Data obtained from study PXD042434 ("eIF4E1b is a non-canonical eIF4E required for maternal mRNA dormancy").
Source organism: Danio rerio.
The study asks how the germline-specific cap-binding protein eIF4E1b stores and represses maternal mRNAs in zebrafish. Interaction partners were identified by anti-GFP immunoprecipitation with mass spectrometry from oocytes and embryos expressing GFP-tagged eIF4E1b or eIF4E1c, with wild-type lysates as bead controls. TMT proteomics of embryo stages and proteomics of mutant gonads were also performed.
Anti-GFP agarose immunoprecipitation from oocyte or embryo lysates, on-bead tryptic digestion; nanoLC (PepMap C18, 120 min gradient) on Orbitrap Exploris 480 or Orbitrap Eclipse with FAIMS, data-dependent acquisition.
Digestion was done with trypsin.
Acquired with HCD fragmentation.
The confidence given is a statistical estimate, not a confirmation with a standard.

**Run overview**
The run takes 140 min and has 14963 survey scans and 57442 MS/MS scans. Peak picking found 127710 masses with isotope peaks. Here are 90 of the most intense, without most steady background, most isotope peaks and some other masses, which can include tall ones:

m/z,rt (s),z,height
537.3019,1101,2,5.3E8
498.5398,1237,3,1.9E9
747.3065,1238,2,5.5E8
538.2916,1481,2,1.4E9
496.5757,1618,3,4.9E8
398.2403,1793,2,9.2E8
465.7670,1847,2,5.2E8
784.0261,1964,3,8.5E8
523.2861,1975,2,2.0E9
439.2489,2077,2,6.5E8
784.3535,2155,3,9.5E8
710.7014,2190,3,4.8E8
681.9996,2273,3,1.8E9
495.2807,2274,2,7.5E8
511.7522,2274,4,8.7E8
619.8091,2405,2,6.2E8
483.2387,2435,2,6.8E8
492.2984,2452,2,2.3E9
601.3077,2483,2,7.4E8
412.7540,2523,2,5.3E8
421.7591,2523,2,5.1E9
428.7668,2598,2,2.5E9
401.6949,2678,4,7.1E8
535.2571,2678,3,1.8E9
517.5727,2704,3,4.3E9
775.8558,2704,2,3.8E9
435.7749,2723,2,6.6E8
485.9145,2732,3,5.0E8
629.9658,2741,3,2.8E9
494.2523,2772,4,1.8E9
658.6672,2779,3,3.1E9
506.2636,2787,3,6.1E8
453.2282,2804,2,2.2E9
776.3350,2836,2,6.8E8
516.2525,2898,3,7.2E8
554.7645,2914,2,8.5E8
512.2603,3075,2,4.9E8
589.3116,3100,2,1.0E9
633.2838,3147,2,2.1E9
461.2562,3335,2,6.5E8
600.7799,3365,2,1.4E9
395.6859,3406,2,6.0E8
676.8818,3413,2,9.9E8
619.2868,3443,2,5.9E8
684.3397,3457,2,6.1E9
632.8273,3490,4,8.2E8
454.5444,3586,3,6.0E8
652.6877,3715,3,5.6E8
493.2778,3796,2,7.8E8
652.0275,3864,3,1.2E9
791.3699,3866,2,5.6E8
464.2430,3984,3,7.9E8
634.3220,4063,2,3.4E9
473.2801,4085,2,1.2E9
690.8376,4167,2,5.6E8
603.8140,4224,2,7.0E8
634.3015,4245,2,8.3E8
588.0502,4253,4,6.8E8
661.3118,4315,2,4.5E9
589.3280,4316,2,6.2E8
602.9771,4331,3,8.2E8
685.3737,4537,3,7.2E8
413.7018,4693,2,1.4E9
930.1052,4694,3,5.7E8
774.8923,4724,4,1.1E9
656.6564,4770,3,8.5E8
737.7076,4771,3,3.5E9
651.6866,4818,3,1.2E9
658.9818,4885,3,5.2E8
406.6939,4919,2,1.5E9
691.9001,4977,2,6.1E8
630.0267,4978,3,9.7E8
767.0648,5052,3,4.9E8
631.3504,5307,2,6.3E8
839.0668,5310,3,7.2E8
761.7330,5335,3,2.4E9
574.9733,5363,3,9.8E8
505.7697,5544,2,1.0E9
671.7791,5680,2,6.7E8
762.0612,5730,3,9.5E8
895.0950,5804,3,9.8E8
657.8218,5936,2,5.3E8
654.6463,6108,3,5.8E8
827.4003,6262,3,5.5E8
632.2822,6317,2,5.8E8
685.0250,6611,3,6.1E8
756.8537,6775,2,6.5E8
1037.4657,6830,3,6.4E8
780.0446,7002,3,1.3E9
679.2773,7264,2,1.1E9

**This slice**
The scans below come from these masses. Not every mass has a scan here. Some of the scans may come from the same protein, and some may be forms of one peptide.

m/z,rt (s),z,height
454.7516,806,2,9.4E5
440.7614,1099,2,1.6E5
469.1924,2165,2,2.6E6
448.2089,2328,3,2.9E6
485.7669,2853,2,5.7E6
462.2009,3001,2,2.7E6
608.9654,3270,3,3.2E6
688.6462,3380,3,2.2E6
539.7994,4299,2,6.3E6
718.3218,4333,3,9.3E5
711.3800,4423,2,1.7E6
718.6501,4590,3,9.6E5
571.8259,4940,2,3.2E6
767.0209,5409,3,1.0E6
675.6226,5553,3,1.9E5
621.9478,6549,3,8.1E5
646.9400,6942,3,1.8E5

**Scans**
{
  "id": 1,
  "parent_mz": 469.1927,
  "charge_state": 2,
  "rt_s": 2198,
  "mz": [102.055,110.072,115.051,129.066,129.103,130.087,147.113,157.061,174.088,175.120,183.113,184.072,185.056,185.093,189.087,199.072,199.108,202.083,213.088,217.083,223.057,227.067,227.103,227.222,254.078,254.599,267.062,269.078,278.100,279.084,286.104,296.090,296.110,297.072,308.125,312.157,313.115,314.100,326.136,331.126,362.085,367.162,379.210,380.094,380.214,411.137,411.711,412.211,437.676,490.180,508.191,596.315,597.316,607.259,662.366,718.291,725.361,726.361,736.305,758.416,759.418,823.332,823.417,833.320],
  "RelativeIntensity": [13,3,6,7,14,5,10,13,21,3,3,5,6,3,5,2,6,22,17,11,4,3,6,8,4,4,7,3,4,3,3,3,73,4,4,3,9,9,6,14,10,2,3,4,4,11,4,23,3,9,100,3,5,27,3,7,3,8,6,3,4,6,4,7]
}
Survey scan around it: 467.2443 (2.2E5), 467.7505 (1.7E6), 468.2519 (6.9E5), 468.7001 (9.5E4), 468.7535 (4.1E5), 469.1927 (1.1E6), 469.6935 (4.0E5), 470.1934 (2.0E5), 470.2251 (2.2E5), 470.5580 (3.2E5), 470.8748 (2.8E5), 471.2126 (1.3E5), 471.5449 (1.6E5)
Ions assigned:
* 147.113 = y1
* 296.110 = y2
* 411.137 = y3
* 508.191 = y4
* 254.599 = y4 2+
* 607.259 = y5
* 736.305 = y6
* 823.332 = y7
* 202.083 = b2
* 331.126 = b3
* 129.103 = y1-H2O
* 130.087 = y1-NH3
* 278.100 = y2-H2O
* 279.084 = y2-NH3
* 490.180 = y4-H2O
* 718.291 = y6-H2O
* 184.072 = b2-H2O
* 185.056 = b2-NH3
* 313.115 = b3-H2O
* 314.100 = b3-NH3
* 174.088 = a2
* 185.093 = int PD-CO
* 189.087 = int SE-CO
* 199.072 = int SE-H2O
* 213.088 = int PD
* 217.083 = int SE
* 312.157 = int VPD
* 362.085 = int PDC[+45.9877]
* 102.055 = imm. E
Proposed peptide: NSEVPDC[+45.9877]K
ID confidence: 0.90
Protein: Transmembrane 9 superfamily member (tm9sf2, Q7ZUF5)

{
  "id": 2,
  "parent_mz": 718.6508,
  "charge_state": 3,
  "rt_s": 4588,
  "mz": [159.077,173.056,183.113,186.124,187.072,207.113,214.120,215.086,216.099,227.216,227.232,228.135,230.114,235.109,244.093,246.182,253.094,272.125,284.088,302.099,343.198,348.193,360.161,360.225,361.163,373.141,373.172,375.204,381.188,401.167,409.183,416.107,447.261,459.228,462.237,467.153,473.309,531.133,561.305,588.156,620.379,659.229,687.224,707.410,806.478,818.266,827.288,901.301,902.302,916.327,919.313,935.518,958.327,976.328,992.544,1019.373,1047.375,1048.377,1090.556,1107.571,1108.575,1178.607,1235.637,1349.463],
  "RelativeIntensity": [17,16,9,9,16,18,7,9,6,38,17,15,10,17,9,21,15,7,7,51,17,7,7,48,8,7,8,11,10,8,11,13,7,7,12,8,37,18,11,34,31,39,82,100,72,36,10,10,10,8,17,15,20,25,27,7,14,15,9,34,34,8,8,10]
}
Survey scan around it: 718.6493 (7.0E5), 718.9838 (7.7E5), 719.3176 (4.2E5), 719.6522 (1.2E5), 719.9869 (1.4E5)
Ions assigned:
* 246.182 = y2
* 360.225 = y3
* 473.309 = y4
* 620.379 = y5
* 707.410 = y6
* 806.478 = y7
* 935.518 = y8
* 992.544 = y9
* 1107.571 = y10
* 1178.607 = y11
* 1235.637 = y12
* 416.107 = b3
* 531.133 = b4
* 588.156 = b5
* 687.224 = b6
* 818.266 = b7
* 919.313 = b8
* 976.328 = b9
* 1047.375 = b10
* 343.198 = y3-NH3
* 901.301 = b8-H2O
* 958.327 = b9-H2O
* 659.229 = a6
* 1019.373 = a10
* 159.077 = int TG
* 173.056 = int DG
* 186.124 = int NV-CO
* 187.072 = int AN[+0.9840]
* 207.113 = int SF-CO
* 214.120 = int NV
* 228.135 = int IN
* 230.114 = int TGA
* 235.109 = int SF
* 244.093 = int GAN[+0.9840]
* 253.094 = int HD
* 272.125 = int DGV
* 284.088 = int N[+0.9840]GE-H2O
* 302.099 = int N[+0.9840]GE
* 348.193 = int SFI
* 373.172 = int GEVS
* 375.204 = int FIN
* 401.167 = int N[+0.9840]GEV
* 409.183 = int HDGV
* 447.261 = int VSFI
* 462.237 = int SFIN
* 902.302 = b8-H2O M+1
* 1048.377 = b10 M+1
* 1108.575 = y10 M+1
Proposed peptide: C[+45.9877]EHDGVMTGAN[+0.9840]GEVSFINVK
ID confidence: 0.90
Protein: Eukaryotic translation initiation factor 3 subunit D (eif3d, Q6TH15)

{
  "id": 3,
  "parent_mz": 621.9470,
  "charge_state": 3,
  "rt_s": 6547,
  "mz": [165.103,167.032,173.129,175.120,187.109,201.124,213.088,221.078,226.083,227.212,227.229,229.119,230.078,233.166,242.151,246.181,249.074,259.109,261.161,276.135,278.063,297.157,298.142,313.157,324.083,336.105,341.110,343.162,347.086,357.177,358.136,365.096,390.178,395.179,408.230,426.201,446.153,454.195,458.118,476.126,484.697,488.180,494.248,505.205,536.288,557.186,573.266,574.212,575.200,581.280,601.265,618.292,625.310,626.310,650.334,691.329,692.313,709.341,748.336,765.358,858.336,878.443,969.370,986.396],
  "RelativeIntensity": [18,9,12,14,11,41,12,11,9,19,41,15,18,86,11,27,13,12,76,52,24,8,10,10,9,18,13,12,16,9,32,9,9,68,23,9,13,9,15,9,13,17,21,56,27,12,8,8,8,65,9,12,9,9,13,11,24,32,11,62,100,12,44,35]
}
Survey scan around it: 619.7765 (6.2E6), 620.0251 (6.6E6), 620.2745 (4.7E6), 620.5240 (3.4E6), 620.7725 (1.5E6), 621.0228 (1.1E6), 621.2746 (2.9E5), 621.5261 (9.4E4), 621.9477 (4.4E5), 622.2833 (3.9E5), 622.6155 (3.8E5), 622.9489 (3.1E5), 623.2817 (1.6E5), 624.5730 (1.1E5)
Ions assigned:
* 246.181 = y2
* 395.179 = y3
* 494.248 = y4
* 581.280 = y5
* 709.341 = y6
* 858.336 = y7
* 986.396 = y8
* 261.161 = b2
* 408.230 = b3
* 536.288 = b4
* 650.334 = b5
* 765.358 = b6
* 878.443 = b7
* 691.329 = y6-H2O
* 692.313 = y6-NH3
* 969.370 = y8-NH3
* 484.697 = y8-H2O 2+
* 748.336 = b6-NH3
* 233.166 = a2
* 187.109 = int SV
* 201.124 = int DL-CO
* 221.078 = int VC[+45.9877]-CO
* 229.119 = int DL
* 230.078 = int ND
* 242.151 = int LQ
* 249.074 = int VC[+45.9877]
* 276.135 = int FQ
* 278.063 = int QC[+45.9877]
* 336.105 = int SVC[+45.9877]
* 343.162 = int NDL
* 347.086 = int C[+45.9877]QS-H2O
* 357.177 = int DLQ
* 358.136 = int QND
* 365.096 = int C[+45.9877]QS
* 390.178 = int FQN
* 505.205 = int FQND
Proposed peptide: FLFQNDLQC[+45.9877]QSVC[+45.9877]VK
ID confidence: 0.90
Protein: Transmembrane 9 superfamily member (tm9sf2, Q7ZUF5)

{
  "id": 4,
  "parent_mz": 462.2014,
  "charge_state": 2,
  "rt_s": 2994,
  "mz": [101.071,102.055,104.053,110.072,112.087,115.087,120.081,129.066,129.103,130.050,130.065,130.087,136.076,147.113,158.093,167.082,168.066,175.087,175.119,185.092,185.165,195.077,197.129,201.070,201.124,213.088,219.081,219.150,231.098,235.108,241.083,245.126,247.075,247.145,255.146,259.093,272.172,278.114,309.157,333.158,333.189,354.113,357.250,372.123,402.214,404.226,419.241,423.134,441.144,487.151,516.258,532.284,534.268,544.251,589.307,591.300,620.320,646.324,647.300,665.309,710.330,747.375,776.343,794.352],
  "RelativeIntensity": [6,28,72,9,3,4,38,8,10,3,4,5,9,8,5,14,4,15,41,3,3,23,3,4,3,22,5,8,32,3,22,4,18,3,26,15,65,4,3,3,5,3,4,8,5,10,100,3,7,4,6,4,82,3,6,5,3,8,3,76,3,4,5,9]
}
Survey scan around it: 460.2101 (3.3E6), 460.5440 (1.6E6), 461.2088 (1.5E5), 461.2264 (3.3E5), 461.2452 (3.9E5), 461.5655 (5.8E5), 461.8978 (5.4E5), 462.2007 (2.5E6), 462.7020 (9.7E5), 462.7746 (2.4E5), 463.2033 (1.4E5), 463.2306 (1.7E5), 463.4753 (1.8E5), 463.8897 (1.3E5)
Ions assigned:
* 175.119 = y1
* 272.172 = y2
* 419.241 = y3
* 534.268 = y4
* 665.309 = y5
* 333.158 = y5 2+
* 794.352 = y6
* 259.093 = b2
* 158.093 = y1-NH3
* 255.146 = y2-NH3
* 402.214 = y3-NH3
* 516.258 = y4-H2O
* 647.300 = y5-H2O
* 776.343 = y6-H2O
* 241.083 = b2-H2O
* 372.123 = b3-H2O
* 487.151 = b4-H2O
* 102.055 = a1
* 231.098 = a2
* 219.081 = int MD-CO
* 247.075 = int MD
* 104.053 = imm. M
* 112.087 = imm. R-NH3
* 120.081 = imm. F
Proposed peptide: EEMDFPR
ID confidence: 0.99
Protein: Eukaryotic translation initiation factor 3 subunit D (eif3d, Q6TH15)

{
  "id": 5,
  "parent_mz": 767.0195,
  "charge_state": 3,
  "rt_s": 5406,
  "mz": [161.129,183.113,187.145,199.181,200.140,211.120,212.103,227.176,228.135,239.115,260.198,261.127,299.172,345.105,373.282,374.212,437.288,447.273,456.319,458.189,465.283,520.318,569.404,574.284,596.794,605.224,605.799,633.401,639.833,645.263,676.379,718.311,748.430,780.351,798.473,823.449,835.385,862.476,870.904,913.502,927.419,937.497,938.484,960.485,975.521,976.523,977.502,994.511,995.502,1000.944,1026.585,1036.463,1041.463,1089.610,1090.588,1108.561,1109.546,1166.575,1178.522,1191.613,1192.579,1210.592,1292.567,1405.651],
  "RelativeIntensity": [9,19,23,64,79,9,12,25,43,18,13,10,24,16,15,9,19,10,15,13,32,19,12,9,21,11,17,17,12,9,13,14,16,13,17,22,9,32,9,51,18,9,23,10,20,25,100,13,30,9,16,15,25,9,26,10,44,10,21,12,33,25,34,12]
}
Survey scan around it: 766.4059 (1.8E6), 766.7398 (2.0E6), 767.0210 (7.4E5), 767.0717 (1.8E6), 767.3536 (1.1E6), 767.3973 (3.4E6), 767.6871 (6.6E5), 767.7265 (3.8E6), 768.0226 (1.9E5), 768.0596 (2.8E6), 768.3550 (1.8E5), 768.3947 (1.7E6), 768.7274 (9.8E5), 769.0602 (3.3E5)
Ions assigned:
* 780.351 = y6
* 927.419 = y7
* 1041.463 = y8
* 1178.522 = y9
* 1292.567 = y10
* 1405.651 = y11
* 835.385 = y13 2+
* 870.904 = y14 2+
* 1000.944 = y16 2+
* 1036.463 = y17 2+
* 228.135 = b2
* 299.172 = b3
* 200.140 = a2
Proposed peptide: NLAMEATYINHNFSQQC[+45.9877]LR
ID confidence: 0.90
Protein: Eukaryotic translation initiation factor 3 subunit D (eif3d, Q6TH15)

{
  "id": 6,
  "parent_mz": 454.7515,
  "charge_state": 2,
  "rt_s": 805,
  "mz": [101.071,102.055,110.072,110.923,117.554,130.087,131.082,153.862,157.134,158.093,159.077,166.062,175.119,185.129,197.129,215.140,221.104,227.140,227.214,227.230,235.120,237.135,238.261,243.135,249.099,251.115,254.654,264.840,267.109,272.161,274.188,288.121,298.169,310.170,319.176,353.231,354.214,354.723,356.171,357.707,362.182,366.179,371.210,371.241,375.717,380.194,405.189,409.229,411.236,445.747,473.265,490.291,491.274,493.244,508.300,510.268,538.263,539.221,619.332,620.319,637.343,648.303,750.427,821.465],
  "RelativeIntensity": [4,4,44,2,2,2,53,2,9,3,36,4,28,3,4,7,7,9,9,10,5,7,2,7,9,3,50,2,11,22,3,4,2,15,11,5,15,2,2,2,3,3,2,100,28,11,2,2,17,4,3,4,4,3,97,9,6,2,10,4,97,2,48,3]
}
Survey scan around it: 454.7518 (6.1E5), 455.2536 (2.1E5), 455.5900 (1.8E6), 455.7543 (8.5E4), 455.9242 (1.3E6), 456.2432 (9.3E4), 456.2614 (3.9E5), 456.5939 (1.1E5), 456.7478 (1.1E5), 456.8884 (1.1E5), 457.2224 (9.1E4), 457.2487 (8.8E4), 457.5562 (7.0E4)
Ions assigned:
* 175.119 = y1
* 274.188 = y2
* 371.241 = y3
* 508.300 = y4
* 254.654 = y4 2+
* 637.343 = y5
* 319.176 = y5 2+
* 750.427 = y6
* 375.717 = y6 2+
* 821.465 = y7
* 411.236 = y7 2+
* 159.077 = b2
* 272.161 = b3
* 538.263 = b5
* 158.093 = y1-NH3
* 353.231 = y3-H2O
* 354.214 = y3-NH3
* 490.291 = y4-H2O
* 491.274 = y4-NH3
* 619.332 = y5-H2O
* 620.319 = y5-NH3
* 310.170 = y5-H2O 2+
* 131.082 = a2
* 510.268 = a5
* 445.747 = parent-H2O 2+
* 157.134 = int AI-CO
* 185.129 = int AI
* 197.129 = int PV
* 215.140 = int IE-CO
* 235.120 = int HP
* 243.135 = int IE
* 249.099 = int EH-H2O
* 267.109 = int EH
* 362.182 = int IEH-H2O
* 380.194 = int IEH
* 102.055 = imm. E
* 110.072 = imm. H
Proposed peptide: SAIEHPVR
ID confidence: 0.99
Protein: Transmembrane 9 superfamily member (tm9sf2, Q7ZUF5)

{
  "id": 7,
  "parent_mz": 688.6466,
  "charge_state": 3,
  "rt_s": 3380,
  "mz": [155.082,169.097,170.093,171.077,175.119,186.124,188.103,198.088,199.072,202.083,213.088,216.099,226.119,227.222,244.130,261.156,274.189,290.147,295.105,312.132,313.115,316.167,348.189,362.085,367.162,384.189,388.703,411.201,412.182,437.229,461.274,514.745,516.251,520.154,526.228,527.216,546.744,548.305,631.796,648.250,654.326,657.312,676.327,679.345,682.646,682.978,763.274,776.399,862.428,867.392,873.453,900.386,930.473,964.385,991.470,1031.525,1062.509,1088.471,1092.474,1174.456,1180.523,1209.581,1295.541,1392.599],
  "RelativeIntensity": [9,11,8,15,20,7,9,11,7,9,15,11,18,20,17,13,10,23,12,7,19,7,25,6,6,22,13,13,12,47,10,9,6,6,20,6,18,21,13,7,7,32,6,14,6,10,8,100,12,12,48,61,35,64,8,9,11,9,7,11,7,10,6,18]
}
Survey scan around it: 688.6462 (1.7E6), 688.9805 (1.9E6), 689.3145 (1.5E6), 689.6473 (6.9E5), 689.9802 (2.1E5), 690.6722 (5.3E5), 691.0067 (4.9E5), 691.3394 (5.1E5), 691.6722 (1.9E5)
Ions assigned:
* 261.156 = y2
* 348.189 = y3
* 461.274 = y4
* 548.305 = y5
* 679.345 = y6
* 776.399 = y7
* 388.703 = y7 2+
* 873.453 = y8
* 437.229 = y8 2+
* 930.473 = y9
* 1031.525 = y10
* 1180.523 = y11
* 1295.541 = y12
* 1392.599 = y13
* 216.099 = b2
* 244.130 = y2-NH3
* 198.088 = b2-H2O
* 199.072 = b2-NH3
* 312.132 = b3-H2O
* 313.115 = b3-NH3
* 411.201 = b4-H2O
* 412.182 = b4-NH3
* 526.228 = b5-H2O
* 527.216 = b5-NH3
* 654.326 = b6-H2O
* 867.392 = b8-NH3
* 1174.456 = b11-NH3
* 188.103 = a2
* 682.646 = parent-H2O 3+
* 155.082 = int GP
* 202.083 = int SN
* 213.088 = int PD
* 362.085 = int PDC[+45.9877]
* 516.251 = int PMSLS
* 520.154 = int PDC[+45.9877]TG
* 682.978 = parent-H2O 3+ M+1
Proposed peptide: QSNVDKPDC[+45.9877]TGPPMSLSNK
ID confidence: 0.90
Protein: Transmembrane 9 superfamily member (tm9sf2, Q7ZUF5)

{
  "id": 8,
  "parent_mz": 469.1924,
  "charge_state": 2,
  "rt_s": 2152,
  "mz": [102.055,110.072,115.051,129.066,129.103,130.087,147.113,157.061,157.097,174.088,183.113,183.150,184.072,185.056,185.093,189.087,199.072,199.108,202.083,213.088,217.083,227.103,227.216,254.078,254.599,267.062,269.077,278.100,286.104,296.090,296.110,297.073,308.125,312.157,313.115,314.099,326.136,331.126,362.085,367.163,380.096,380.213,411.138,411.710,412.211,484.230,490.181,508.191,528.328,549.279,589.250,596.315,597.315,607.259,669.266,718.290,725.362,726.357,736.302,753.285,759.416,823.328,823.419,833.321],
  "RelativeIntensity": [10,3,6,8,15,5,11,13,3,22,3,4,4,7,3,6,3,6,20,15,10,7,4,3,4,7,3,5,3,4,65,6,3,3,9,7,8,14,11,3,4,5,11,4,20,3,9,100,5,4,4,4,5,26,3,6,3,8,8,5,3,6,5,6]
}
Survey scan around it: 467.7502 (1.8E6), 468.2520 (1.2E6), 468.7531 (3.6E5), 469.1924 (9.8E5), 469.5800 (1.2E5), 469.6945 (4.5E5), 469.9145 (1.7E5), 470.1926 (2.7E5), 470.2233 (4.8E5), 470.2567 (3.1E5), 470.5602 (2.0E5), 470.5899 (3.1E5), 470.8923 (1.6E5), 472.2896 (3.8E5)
Same precursor as scan 1. Recurring here: that scan's y1, y2, y3, y4, y4 2+, y5, y6 and y7.
Ions assigned:
* 147.113 = y1
* 296.110 = y2
* 411.138 = y3
* 508.191 = y4
* 254.599 = y4 2+
* 607.259 = y5
* 736.302 = y6
* 823.328 = y7
* 202.083 = b2
* 331.126 = b3
* 129.103 = y1-H2O
* 130.087 = y1-NH3
* 278.100 = y2-H2O
* 490.181 = y4-H2O
* 589.250 = y5-H2O
* 718.290 = y6-H2O
* 184.072 = b2-H2O
* 185.056 = b2-NH3
* 313.115 = b3-H2O
* 314.099 = b3-NH3
* 174.088 = a2
* 185.093 = int PD-CO
* 189.087 = int SE-CO
* 199.072 = int SE-H2O
* 213.088 = int PD
* 217.083 = int SE
* 312.157 = int VPD
* 362.085 = int PDC[+45.9877]
* 102.055 = imm. E
Proposed peptide: NSEVPDC[+45.9877]K
ID confidence: 0.90
Protein: Transmembrane 9 superfamily member (tm9sf2, Q7ZUF5)

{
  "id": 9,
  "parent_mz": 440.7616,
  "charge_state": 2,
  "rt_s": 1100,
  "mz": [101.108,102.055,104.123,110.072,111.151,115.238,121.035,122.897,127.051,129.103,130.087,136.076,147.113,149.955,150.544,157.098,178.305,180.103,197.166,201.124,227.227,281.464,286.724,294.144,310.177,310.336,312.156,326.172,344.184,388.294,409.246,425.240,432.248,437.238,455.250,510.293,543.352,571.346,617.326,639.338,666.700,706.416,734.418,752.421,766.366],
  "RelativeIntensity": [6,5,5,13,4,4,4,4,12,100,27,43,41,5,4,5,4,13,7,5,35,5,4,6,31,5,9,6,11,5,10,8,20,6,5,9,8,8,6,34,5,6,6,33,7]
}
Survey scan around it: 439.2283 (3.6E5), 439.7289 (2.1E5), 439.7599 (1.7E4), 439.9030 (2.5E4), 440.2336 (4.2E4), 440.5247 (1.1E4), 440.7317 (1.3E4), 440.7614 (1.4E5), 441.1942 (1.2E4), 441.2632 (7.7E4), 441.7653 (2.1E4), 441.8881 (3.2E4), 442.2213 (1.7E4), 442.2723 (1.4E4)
Ions assigned:
* 147.113 = y1
* 310.177 = y2
* 409.246 = y3
* 510.293 = y4
* 639.338 = y5
* 752.421 = y6
* 571.346 = b5
* 734.418 = b6
* 129.103 = y1-H2O
* 130.087 = y1-NH3
* 455.250 = b4-NH3
* 101.108 = a1
* 543.352 = a5
* 706.416 = a6
* 432.248 = parent-NH3 2+
* 201.124 = int TV
* 326.172 = int LET-H2O
* 344.184 = int LET
* 102.055 = imm. E
* 136.076 = imm. Y
Proposed peptide: KLETVYK
ID confidence: 0.99
Protein: FERM, ARHGEF and pleckstrin domain-containing protein 2 (farp2, A0A8M3ATD1)

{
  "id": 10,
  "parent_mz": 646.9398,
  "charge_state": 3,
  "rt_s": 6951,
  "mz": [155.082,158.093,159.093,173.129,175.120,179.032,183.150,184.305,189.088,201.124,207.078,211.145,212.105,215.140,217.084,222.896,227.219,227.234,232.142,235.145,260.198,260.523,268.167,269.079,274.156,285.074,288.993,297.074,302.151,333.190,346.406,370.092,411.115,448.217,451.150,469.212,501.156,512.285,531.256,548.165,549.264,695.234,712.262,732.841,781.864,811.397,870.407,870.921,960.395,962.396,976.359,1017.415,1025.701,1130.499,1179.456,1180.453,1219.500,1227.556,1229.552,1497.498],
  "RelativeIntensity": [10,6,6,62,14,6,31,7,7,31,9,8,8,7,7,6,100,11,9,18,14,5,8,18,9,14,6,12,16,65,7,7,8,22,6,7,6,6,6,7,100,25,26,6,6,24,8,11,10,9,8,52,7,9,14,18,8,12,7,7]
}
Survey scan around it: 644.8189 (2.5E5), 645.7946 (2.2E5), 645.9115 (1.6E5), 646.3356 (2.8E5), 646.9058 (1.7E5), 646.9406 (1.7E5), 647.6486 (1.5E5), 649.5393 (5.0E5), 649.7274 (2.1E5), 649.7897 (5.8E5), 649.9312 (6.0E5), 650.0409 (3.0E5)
Ions assigned:
* 175.120 = y1
* 232.142 = y2
* 333.190 = y3
* 448.217 = y4
* 549.264 = y5
* 811.397 = y7
* 960.395 = y8
* 1017.415 = y9
* 1130.499 = y10
* 1227.556 = y11
* 297.074 = b2
* 411.115 = b3
* 712.262 = b6
* 158.093 = y1-NH3
* 531.256 = y5-H2O
* 548.165 = b5-NH3
* 695.234 = b6-NH3
* 962.396 = b9-NH3
* 269.079 = a2
* 155.082 = int PG
* 173.129 = int VT-CO
* 183.150 = int PI-CO
* 189.088 = int TD-CO
* 201.124 = int VT
* 211.145 = int PI
* 212.105 = int NP
* 217.084 = int TD
* 268.167 = int PIG
* 302.151 = int PGF
* 370.092 = int GC[+45.9877]Y
Proposed peptide: FC[+45.9877]NPGFPIGC[+45.9877]YVTDTGR
ID confidence: 0.90
Protein: Transmembrane 9 superfamily member (tm9sf2, Q7ZUF5)

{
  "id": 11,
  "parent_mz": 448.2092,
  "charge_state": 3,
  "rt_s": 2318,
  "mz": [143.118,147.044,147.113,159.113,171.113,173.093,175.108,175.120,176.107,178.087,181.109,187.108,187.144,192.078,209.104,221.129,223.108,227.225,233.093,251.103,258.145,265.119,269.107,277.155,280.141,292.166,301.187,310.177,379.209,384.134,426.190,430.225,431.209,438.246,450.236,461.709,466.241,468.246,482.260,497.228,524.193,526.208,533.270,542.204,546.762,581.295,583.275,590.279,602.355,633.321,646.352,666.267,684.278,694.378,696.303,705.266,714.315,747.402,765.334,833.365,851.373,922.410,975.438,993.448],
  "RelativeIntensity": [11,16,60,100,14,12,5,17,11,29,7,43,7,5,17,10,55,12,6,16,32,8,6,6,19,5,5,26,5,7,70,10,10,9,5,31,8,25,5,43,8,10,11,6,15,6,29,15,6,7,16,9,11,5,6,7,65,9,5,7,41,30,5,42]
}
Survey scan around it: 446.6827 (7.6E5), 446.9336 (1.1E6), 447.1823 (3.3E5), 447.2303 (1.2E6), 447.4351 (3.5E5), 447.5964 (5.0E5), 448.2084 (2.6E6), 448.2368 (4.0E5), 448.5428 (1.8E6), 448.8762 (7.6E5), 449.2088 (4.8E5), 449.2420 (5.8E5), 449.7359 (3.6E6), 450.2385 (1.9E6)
Ions assigned:
* 147.113 = y1
* 310.177 = y2
* 468.246 = y4
* 583.275 = y5
* 714.315 = y6
* 851.373 = y7
* 426.190 = y7 2+
* 922.410 = y8
* 461.709 = y8 2+
* 993.448 = y9
* 497.228 = y9 2+
* 546.762 = y10 2+
* 590.279 = y11 2+
* 251.103 = b2
* 292.166 = y2-H2O
* 450.236 = y4-H2O
* 696.303 = y6-H2O
* 833.365 = y7-H2O
* 975.438 = y9-H2O
* 233.093 = b2-H2O
* 223.108 = a2
* 143.118 = int VA-CO
* 159.113 = int SV-CO
* 171.113 = int VA
* 181.109 = int AH-CO
* 187.108 = int SV
* 209.104 = int AH
* 258.145 = int SVA
* 265.119 = int TY
* 269.107 = int HM
* 280.141 = int AAH
* 379.209 = int VAAH
* 384.134 = int HMD
Proposed peptide: YSVAAHMDGTYK
ID confidence: 0.99
Protein: Transmembrane emp24 domain trafficking protein 2 (tmed2, Q7ZW75)

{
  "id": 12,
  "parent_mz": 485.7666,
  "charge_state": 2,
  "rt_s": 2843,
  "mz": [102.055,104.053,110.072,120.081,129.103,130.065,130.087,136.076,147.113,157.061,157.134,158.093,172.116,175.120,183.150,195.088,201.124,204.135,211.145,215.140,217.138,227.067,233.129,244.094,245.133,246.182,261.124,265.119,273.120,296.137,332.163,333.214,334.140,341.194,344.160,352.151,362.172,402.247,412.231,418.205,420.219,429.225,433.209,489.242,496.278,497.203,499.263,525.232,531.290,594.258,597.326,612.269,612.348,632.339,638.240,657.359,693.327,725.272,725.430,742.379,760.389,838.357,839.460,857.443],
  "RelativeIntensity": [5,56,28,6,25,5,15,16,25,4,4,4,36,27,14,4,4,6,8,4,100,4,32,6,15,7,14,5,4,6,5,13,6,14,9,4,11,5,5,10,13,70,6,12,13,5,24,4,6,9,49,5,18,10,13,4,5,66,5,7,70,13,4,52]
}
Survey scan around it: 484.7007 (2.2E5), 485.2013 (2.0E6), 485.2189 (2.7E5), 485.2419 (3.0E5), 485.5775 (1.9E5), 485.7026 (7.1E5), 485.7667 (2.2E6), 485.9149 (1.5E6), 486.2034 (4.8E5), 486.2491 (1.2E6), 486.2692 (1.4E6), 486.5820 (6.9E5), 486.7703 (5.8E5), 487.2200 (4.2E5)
Ions assigned:
* 147.113 = y1
* 246.182 = y2
* 333.214 = y3
* 496.278 = y4
* 597.326 = y5
* 760.389 = y6
* 857.443 = y7
* 429.225 = y7 2+
* 211.145 = b2
* 129.103 = y1-H2O
* 130.087 = y1-NH3
* 742.379 = y6-H2O
* 420.219 = y7-H2O 2+
* 183.150 = a2
* 334.140 = int TYS-H2O
* 344.160 = int PYT-H2O
* 352.151 = int TYS
* 362.172 = int PYT
* 612.269 = int PYTYS
* 136.076 = imm. Y
Proposed peptide: IPYTYSVK
ID confidence: 0.99
Protein: Transmembrane 9 superfamily member (tm9sf2, Q7ZUF5)

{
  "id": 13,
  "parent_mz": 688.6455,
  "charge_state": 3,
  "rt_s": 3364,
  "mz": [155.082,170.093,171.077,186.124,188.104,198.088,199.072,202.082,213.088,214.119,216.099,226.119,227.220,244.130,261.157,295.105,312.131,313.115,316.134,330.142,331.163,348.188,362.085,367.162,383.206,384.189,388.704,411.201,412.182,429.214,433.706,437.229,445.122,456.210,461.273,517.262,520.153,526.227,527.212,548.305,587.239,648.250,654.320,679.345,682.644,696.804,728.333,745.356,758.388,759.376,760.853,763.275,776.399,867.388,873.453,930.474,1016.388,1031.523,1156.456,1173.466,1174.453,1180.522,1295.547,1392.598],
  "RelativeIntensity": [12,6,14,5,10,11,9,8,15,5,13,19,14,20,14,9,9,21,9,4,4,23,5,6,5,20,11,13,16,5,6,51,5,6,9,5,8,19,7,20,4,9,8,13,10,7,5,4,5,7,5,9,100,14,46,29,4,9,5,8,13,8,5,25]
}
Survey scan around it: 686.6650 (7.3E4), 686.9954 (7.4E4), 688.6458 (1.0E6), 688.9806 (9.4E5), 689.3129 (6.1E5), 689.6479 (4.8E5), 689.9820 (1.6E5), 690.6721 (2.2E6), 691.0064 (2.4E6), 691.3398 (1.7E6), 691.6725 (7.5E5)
The same precursor as scan 7 and at about the same time. Recurring here: scan 7's y7 2+, y8, y8 2+, y9, y10, y11, y12 and y13.
Ions assigned:
* 261.157 = y2
* 348.188 = y3
* 461.273 = y4
* 548.305 = y5
* 679.345 = y6
* 776.399 = y7
* 388.704 = y7 2+
* 873.453 = y8
* 437.229 = y8 2+
* 930.474 = y9
* 1031.523 = y10
* 1180.522 = y11
* 1295.547 = y12
* 1392.598 = y13
* 696.804 = y13 2+
* 760.853 = y14 2+
* 216.099 = b2
* 330.142 = b3
* 429.214 = b4
* 244.130 = y2-NH3
* 331.163 = y3-NH3
* 758.388 = y7-H2O
* 759.376 = y7-NH3
* 198.088 = b2-H2O
* 199.072 = b2-NH3
* 312.131 = b3-H2O
* 313.115 = b3-NH3
* 411.201 = b4-H2O
* 412.182 = b4-NH3
* 526.227 = b5-H2O
* 527.212 = b5-NH3
* 654.320 = b6-H2O
* 867.388 = b8-NH3
* 433.706 = b8-H2O 2+
* 1016.388 = b9-NH3
* 1173.466 = b11-H2O
* 1174.453 = b11-NH3
* 587.239 = b11-H2O 2+
* 188.104 = a2
* 682.644 = parent-H2O 3+
* 155.082 = int GP
* 186.124 = int NV-CO
* 202.082 = int SN
* 213.088 = int PD
* 214.119 = int NV
* 316.134 = int PMS
* 362.085 = int PDC[+45.9877]
* 456.210 = int DKPD
* 520.153 = int PDC[+45.9877]TG
Proposed peptide: QSNVDKPDC[+45.9877]TGPPMSLSNK
ID confidence: 0.90
Protein: Transmembrane 9 superfamily member (tm9sf2, Q7ZUF5)

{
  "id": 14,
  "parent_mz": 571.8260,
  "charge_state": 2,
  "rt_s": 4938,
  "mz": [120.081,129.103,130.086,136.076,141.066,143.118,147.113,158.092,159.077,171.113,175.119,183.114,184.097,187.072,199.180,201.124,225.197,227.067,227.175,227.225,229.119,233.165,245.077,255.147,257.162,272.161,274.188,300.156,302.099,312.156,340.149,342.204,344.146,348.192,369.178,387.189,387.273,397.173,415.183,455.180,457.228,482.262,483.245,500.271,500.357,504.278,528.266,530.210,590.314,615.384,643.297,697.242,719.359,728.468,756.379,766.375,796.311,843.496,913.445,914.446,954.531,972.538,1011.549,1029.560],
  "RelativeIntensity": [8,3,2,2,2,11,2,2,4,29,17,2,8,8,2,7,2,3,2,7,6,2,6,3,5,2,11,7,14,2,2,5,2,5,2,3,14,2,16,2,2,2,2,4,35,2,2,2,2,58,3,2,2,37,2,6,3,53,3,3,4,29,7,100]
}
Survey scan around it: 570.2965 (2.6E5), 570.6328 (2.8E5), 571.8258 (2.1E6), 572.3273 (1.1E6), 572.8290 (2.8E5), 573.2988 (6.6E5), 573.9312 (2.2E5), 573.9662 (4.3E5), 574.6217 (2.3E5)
Ions assigned:
* 175.119 = y1
* 274.188 = y2
* 387.273 = y3
* 500.357 = y4
* 615.384 = y5
* 728.468 = y6
* 843.496 = y7
* 972.538 = y8
* 1029.560 = y9
* 171.113 = b2
* 300.156 = b3
* 415.183 = b4
* 528.266 = b5
* 643.297 = b6
* 756.379 = b7
* 158.092 = y1-NH3
* 257.162 = y2-NH3
* 954.531 = y8-H2O
* 1011.549 = y9-H2O
* 397.173 = b4-H2O
* 143.118 = a2
* 272.161 = a3
* 387.189 = a4
* 500.271 = a5
* 159.077 = int GE-CO
* 187.072 = int GE
* 199.180 = int LI-CO
* 201.124 = int DI-CO
* 227.067 = int ED-H2O
* 227.175 = int LI
* 229.119 = int DI
* 245.077 = int ED
* 302.099 = int GED
* 342.204 = int IDL
* 344.146 = int DID
* 457.228 = int DIDL
Proposed peptide: LGEDIDLIVR
ID confidence: 0.99
Protein: Eukaryotic translation initiation factor 3 subunit D (eif3d, Q6TH15)

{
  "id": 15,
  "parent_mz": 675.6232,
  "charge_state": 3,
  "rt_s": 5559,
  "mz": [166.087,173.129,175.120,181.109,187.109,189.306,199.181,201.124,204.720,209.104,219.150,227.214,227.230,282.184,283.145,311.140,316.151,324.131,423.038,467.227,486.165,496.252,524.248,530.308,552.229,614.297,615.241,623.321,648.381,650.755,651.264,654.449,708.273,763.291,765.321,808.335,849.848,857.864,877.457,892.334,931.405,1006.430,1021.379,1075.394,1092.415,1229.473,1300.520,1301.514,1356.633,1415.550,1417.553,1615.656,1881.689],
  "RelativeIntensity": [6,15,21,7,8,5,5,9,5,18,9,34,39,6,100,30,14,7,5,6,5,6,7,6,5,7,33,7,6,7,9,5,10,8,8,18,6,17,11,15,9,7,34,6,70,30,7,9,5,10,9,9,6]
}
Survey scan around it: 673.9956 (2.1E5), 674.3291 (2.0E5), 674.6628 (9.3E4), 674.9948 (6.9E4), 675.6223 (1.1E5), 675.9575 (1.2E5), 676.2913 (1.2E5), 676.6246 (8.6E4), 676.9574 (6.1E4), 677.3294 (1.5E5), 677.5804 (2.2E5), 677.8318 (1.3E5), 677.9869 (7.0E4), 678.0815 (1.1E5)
Ions assigned:
* 175.120 = y1
* 467.227 = y3
* 614.297 = y4
* 763.291 = y5
* 892.334 = y6
* 1021.379 = y7
* 1092.415 = y8
* 1229.473 = y9
* 615.241 = y9 2+
* 1300.520 = y10
* 650.755 = y10 2+
* 1415.550 = y11
* 708.273 = y11 2+
* 1615.656 = y13
* 808.335 = y13 2+
* 857.864 = y14 2+
* 931.405 = y15 2+
* 311.140 = b2
* 1075.394 = y8-NH3
* 283.145 = a2
* 173.129 = int SI-CO
* 181.109 = int AH-CO
* 187.109 = int VS
* 201.124 = int SI
* 209.104 = int AH
* 316.151 = int SID
* 324.131 = int DAH
* 1301.514 = y10 M+1
Proposed peptide: YFVSIDAHAEEC[+45.9877]FYER
ID confidence: 0.90
Protein: Transmembrane emp24 domain trafficking protein 2 (tmed2, Q7ZW75)

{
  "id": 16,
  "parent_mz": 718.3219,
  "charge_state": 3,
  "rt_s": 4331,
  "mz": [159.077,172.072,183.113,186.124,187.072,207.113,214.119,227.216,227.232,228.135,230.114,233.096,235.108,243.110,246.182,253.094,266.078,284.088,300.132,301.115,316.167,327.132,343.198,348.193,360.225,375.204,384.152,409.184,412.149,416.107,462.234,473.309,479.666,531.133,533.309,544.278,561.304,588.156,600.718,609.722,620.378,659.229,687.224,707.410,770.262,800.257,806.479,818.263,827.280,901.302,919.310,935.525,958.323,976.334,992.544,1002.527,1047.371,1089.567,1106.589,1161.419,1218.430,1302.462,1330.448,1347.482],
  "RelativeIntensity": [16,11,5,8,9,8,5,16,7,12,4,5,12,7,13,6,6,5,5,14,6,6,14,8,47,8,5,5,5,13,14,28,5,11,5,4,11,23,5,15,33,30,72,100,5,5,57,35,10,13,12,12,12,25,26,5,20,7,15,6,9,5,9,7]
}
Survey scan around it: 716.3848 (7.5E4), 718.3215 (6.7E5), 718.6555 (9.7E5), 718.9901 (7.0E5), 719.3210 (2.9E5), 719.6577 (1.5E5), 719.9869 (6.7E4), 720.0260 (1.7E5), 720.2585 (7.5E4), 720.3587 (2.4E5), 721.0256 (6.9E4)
Against scan 2, this peptide measures about 0.99 Da lighter. Shared peaks include that scan's y2, y3, y4, y5, y6, y7, y8 and y9. Shifted by that mass: scan 2's y10 to 1106.589.
Ions assigned:
* 246.182 = y2
* 360.225 = y3
* 473.309 = y4
* 620.378 = y5
* 707.410 = y6
* 806.479 = y7
* 935.525 = y8
* 992.544 = y9
* 1106.589 = y10
* 416.107 = b3
* 531.133 = b4
* 588.156 = b5
* 687.224 = b6
* 818.263 = b7
* 919.310 = b8
* 976.334 = b9
* 1047.371 = b10
* 1161.419 = b11
* 1218.430 = b12
* 609.722 = b12 2+
* 1347.482 = b13
* 343.198 = y3-NH3
* 1089.567 = y10-NH3
* 800.257 = b7-H2O
* 901.302 = b8-H2O
* 958.323 = b9-H2O
* 479.666 = b9-H2O 2+
* 600.718 = b12-H2O 2+
* 1330.448 = b13-NH3
* 659.229 = a6
* 159.077 = int TG
* 172.072 = int NG
* 186.124 = int NV-CO
* 187.072 = int GE
* 207.113 = int SF-CO
* 214.119 = int NV
* 228.135 = int IN
* 230.114 = int TGA
* 233.096 = int MT
* 235.108 = int SF
* 243.110 = int GAN
* 253.094 = int HD
* 300.132 = int GANG
* 301.115 = int NGE
* 348.193 = int SFI
* 375.204 = int FIN
* 409.184 = int HDGV
* 462.234 = int SFIN
Proposed peptide: C[+45.9877]EHDGVMTGANGEVSFINVK
ID confidence: 0.90
Protein: Eukaryotic translation initiation factor 3 subunit D (eif3d, Q6TH15)

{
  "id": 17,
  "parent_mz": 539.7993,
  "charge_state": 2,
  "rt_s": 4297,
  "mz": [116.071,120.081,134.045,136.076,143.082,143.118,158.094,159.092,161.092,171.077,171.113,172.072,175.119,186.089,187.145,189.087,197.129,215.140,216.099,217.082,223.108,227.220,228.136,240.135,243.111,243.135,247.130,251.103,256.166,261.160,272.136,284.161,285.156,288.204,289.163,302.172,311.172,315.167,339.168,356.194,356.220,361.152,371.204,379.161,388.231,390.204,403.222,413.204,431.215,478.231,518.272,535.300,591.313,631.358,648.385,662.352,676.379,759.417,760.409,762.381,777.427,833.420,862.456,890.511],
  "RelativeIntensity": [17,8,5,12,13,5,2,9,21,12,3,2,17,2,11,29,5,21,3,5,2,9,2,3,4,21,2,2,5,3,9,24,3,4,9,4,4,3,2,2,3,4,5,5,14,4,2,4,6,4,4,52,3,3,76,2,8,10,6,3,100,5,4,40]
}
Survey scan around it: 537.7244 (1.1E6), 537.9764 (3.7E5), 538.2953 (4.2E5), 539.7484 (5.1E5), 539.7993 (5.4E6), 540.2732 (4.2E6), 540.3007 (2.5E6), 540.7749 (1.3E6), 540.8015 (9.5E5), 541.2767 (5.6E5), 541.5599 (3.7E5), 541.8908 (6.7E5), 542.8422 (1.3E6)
Ions assigned:
* 175.119 = y1
* 289.163 = y2
* 388.231 = y3
* 535.300 = y4
* 648.385 = y5
* 777.427 = y6
* 890.511 = y7
* 189.087 = b2
* 302.172 = b3
* 431.215 = b4
* 158.094 = y1-NH3
* 272.136 = y2-NH3
* 371.204 = y3-NH3
* 518.272 = y4-NH3
* 631.358 = y5-NH3
* 759.417 = y6-H2O
* 171.077 = b2-H2O
* 284.161 = b3-H2O
* 413.204 = b4-H2O
* 161.092 = a2
* 403.222 = a4
* 187.145 = int TI-CO
* 197.129 = int TI-H2O
* 215.140 = int TI
* 243.135 = int IE
* 261.160 = int LF
* 356.220 = int IEL
* 390.204 = int ELF
* 120.081 = imm. F
Proposed peptide: STIELFVNR
ID confidence: 0.99
Protein: Transmembrane 9 superfamily member (tm9sf2, Q7ZUF5)

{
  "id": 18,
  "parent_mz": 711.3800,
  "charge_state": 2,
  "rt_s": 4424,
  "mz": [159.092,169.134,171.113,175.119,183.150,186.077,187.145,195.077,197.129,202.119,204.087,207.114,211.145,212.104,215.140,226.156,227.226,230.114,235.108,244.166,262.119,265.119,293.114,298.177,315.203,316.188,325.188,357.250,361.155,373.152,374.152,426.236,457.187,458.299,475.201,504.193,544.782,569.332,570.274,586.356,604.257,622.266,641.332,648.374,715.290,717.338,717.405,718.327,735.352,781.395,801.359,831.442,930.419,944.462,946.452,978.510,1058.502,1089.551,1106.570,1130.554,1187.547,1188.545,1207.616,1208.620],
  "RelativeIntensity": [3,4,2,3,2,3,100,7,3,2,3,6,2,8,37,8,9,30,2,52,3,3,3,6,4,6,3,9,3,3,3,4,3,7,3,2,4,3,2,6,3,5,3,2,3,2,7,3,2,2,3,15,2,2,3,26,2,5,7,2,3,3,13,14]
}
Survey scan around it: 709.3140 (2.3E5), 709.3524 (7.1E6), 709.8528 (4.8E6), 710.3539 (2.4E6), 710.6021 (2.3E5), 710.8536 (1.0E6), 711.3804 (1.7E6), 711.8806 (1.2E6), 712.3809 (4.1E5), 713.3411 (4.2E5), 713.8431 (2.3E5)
Ions assigned:
* 244.166 = y2
* 357.250 = y3
* 458.299 = y4
* 586.356 = y5
* 717.405 = y6
* 831.442 = y7
* 978.510 = y8
* 1106.570 = y9
* 1207.616 = y10
* 215.140 = b2
* 316.188 = b3
* 226.156 = y2-H2O
* 569.332 = y5-NH3
* 1089.551 = y9-NH3
* 544.782 = y9-H2O 2+
* 197.129 = b2-H2O
* 298.177 = b3-H2O
* 426.236 = b4-H2O
* 946.452 = b8-H2O
* 187.145 = a2
* 183.150 = int LP-CO
* 202.119 = int TQ-CO
* 211.145 = int LP
* 212.104 = int TQ-H2O
* 230.114 = int TQ
* 262.119 = int FN
* 361.155 = int MQT
* 374.152 = int NMQ
* 475.201 = int NMQT
* 1208.620 = y10 M+1
Proposed peptide: TLTQFNMQTLPK
ID confidence: 0.99
Protein: Eukaryotic translation initiation factor 3 subunit D (eif3d, Q6TH15)

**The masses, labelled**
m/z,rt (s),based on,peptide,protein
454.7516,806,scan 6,SAIEHPVR,tm9sf2
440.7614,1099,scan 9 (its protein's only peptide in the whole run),KLETVYK,farp2 (rests on one peptide)
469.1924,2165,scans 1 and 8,NSEVPDC[+45.9877]K,tm9sf2
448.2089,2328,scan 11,YSVAAHMDGTYK,tmed2
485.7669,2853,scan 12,IPYTYSVK,tm9sf2
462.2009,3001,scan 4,EEMDFPR,eif3d
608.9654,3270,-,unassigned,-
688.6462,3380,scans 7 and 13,QSNVDKPDC[+45.9877]TGPPMSLSNK,tm9sf2
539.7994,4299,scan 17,STIELFVNR,tm9sf2
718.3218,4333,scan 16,C[+45.9877]EHDGVMTGANGEVSFINVK,eif3d
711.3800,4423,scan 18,TLTQFNMQTLPK,eif3d
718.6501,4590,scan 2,C[+45.9877]EHDGVMTGAN[+0.9840]GEVSFINVK,eif3d
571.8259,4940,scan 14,LGEDIDLIVR,eif3d
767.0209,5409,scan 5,NLAMEATYINHNFSQQC[+45.9877]LR,eif3d
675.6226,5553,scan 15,YFVSIDAHAEEC[+45.9877]FYER,tmed2
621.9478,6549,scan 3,FLFQNDLQC[+45.9877]QSVC[+45.9877]VK,tm9sf2
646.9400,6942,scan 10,FC[+45.9877]NPGFPIGC[+45.9877]YVTDTGR,tm9sf2

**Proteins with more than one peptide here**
- Scans 1, 3, 6, 7, 8, 10, 12, 13 and 17: 7 peptides of Transmembrane 9 superfamily member (tm9sf2, Q7ZUF5). These scans cover residues 45-61, 107-121, 168-184, 237-255, 262-269 and 491-498 of its 658 residues.
- Scans 2, 4, 5, 14, 16 and 18: 5 peptides of Eukaryotic translation initiation factor 3 subunit D (eif3d, Q6TH15). These scans cover residues 113-124, 175-181, 314-332 and 368-397 of its 552 residues.
- Scans 11 and 15: 2 peptides of Transmembrane emp24 domain trafficking protein 2 (tmed2, Q7ZW75). These scans cover residues 21-36 and 80-91 of its 201 residues.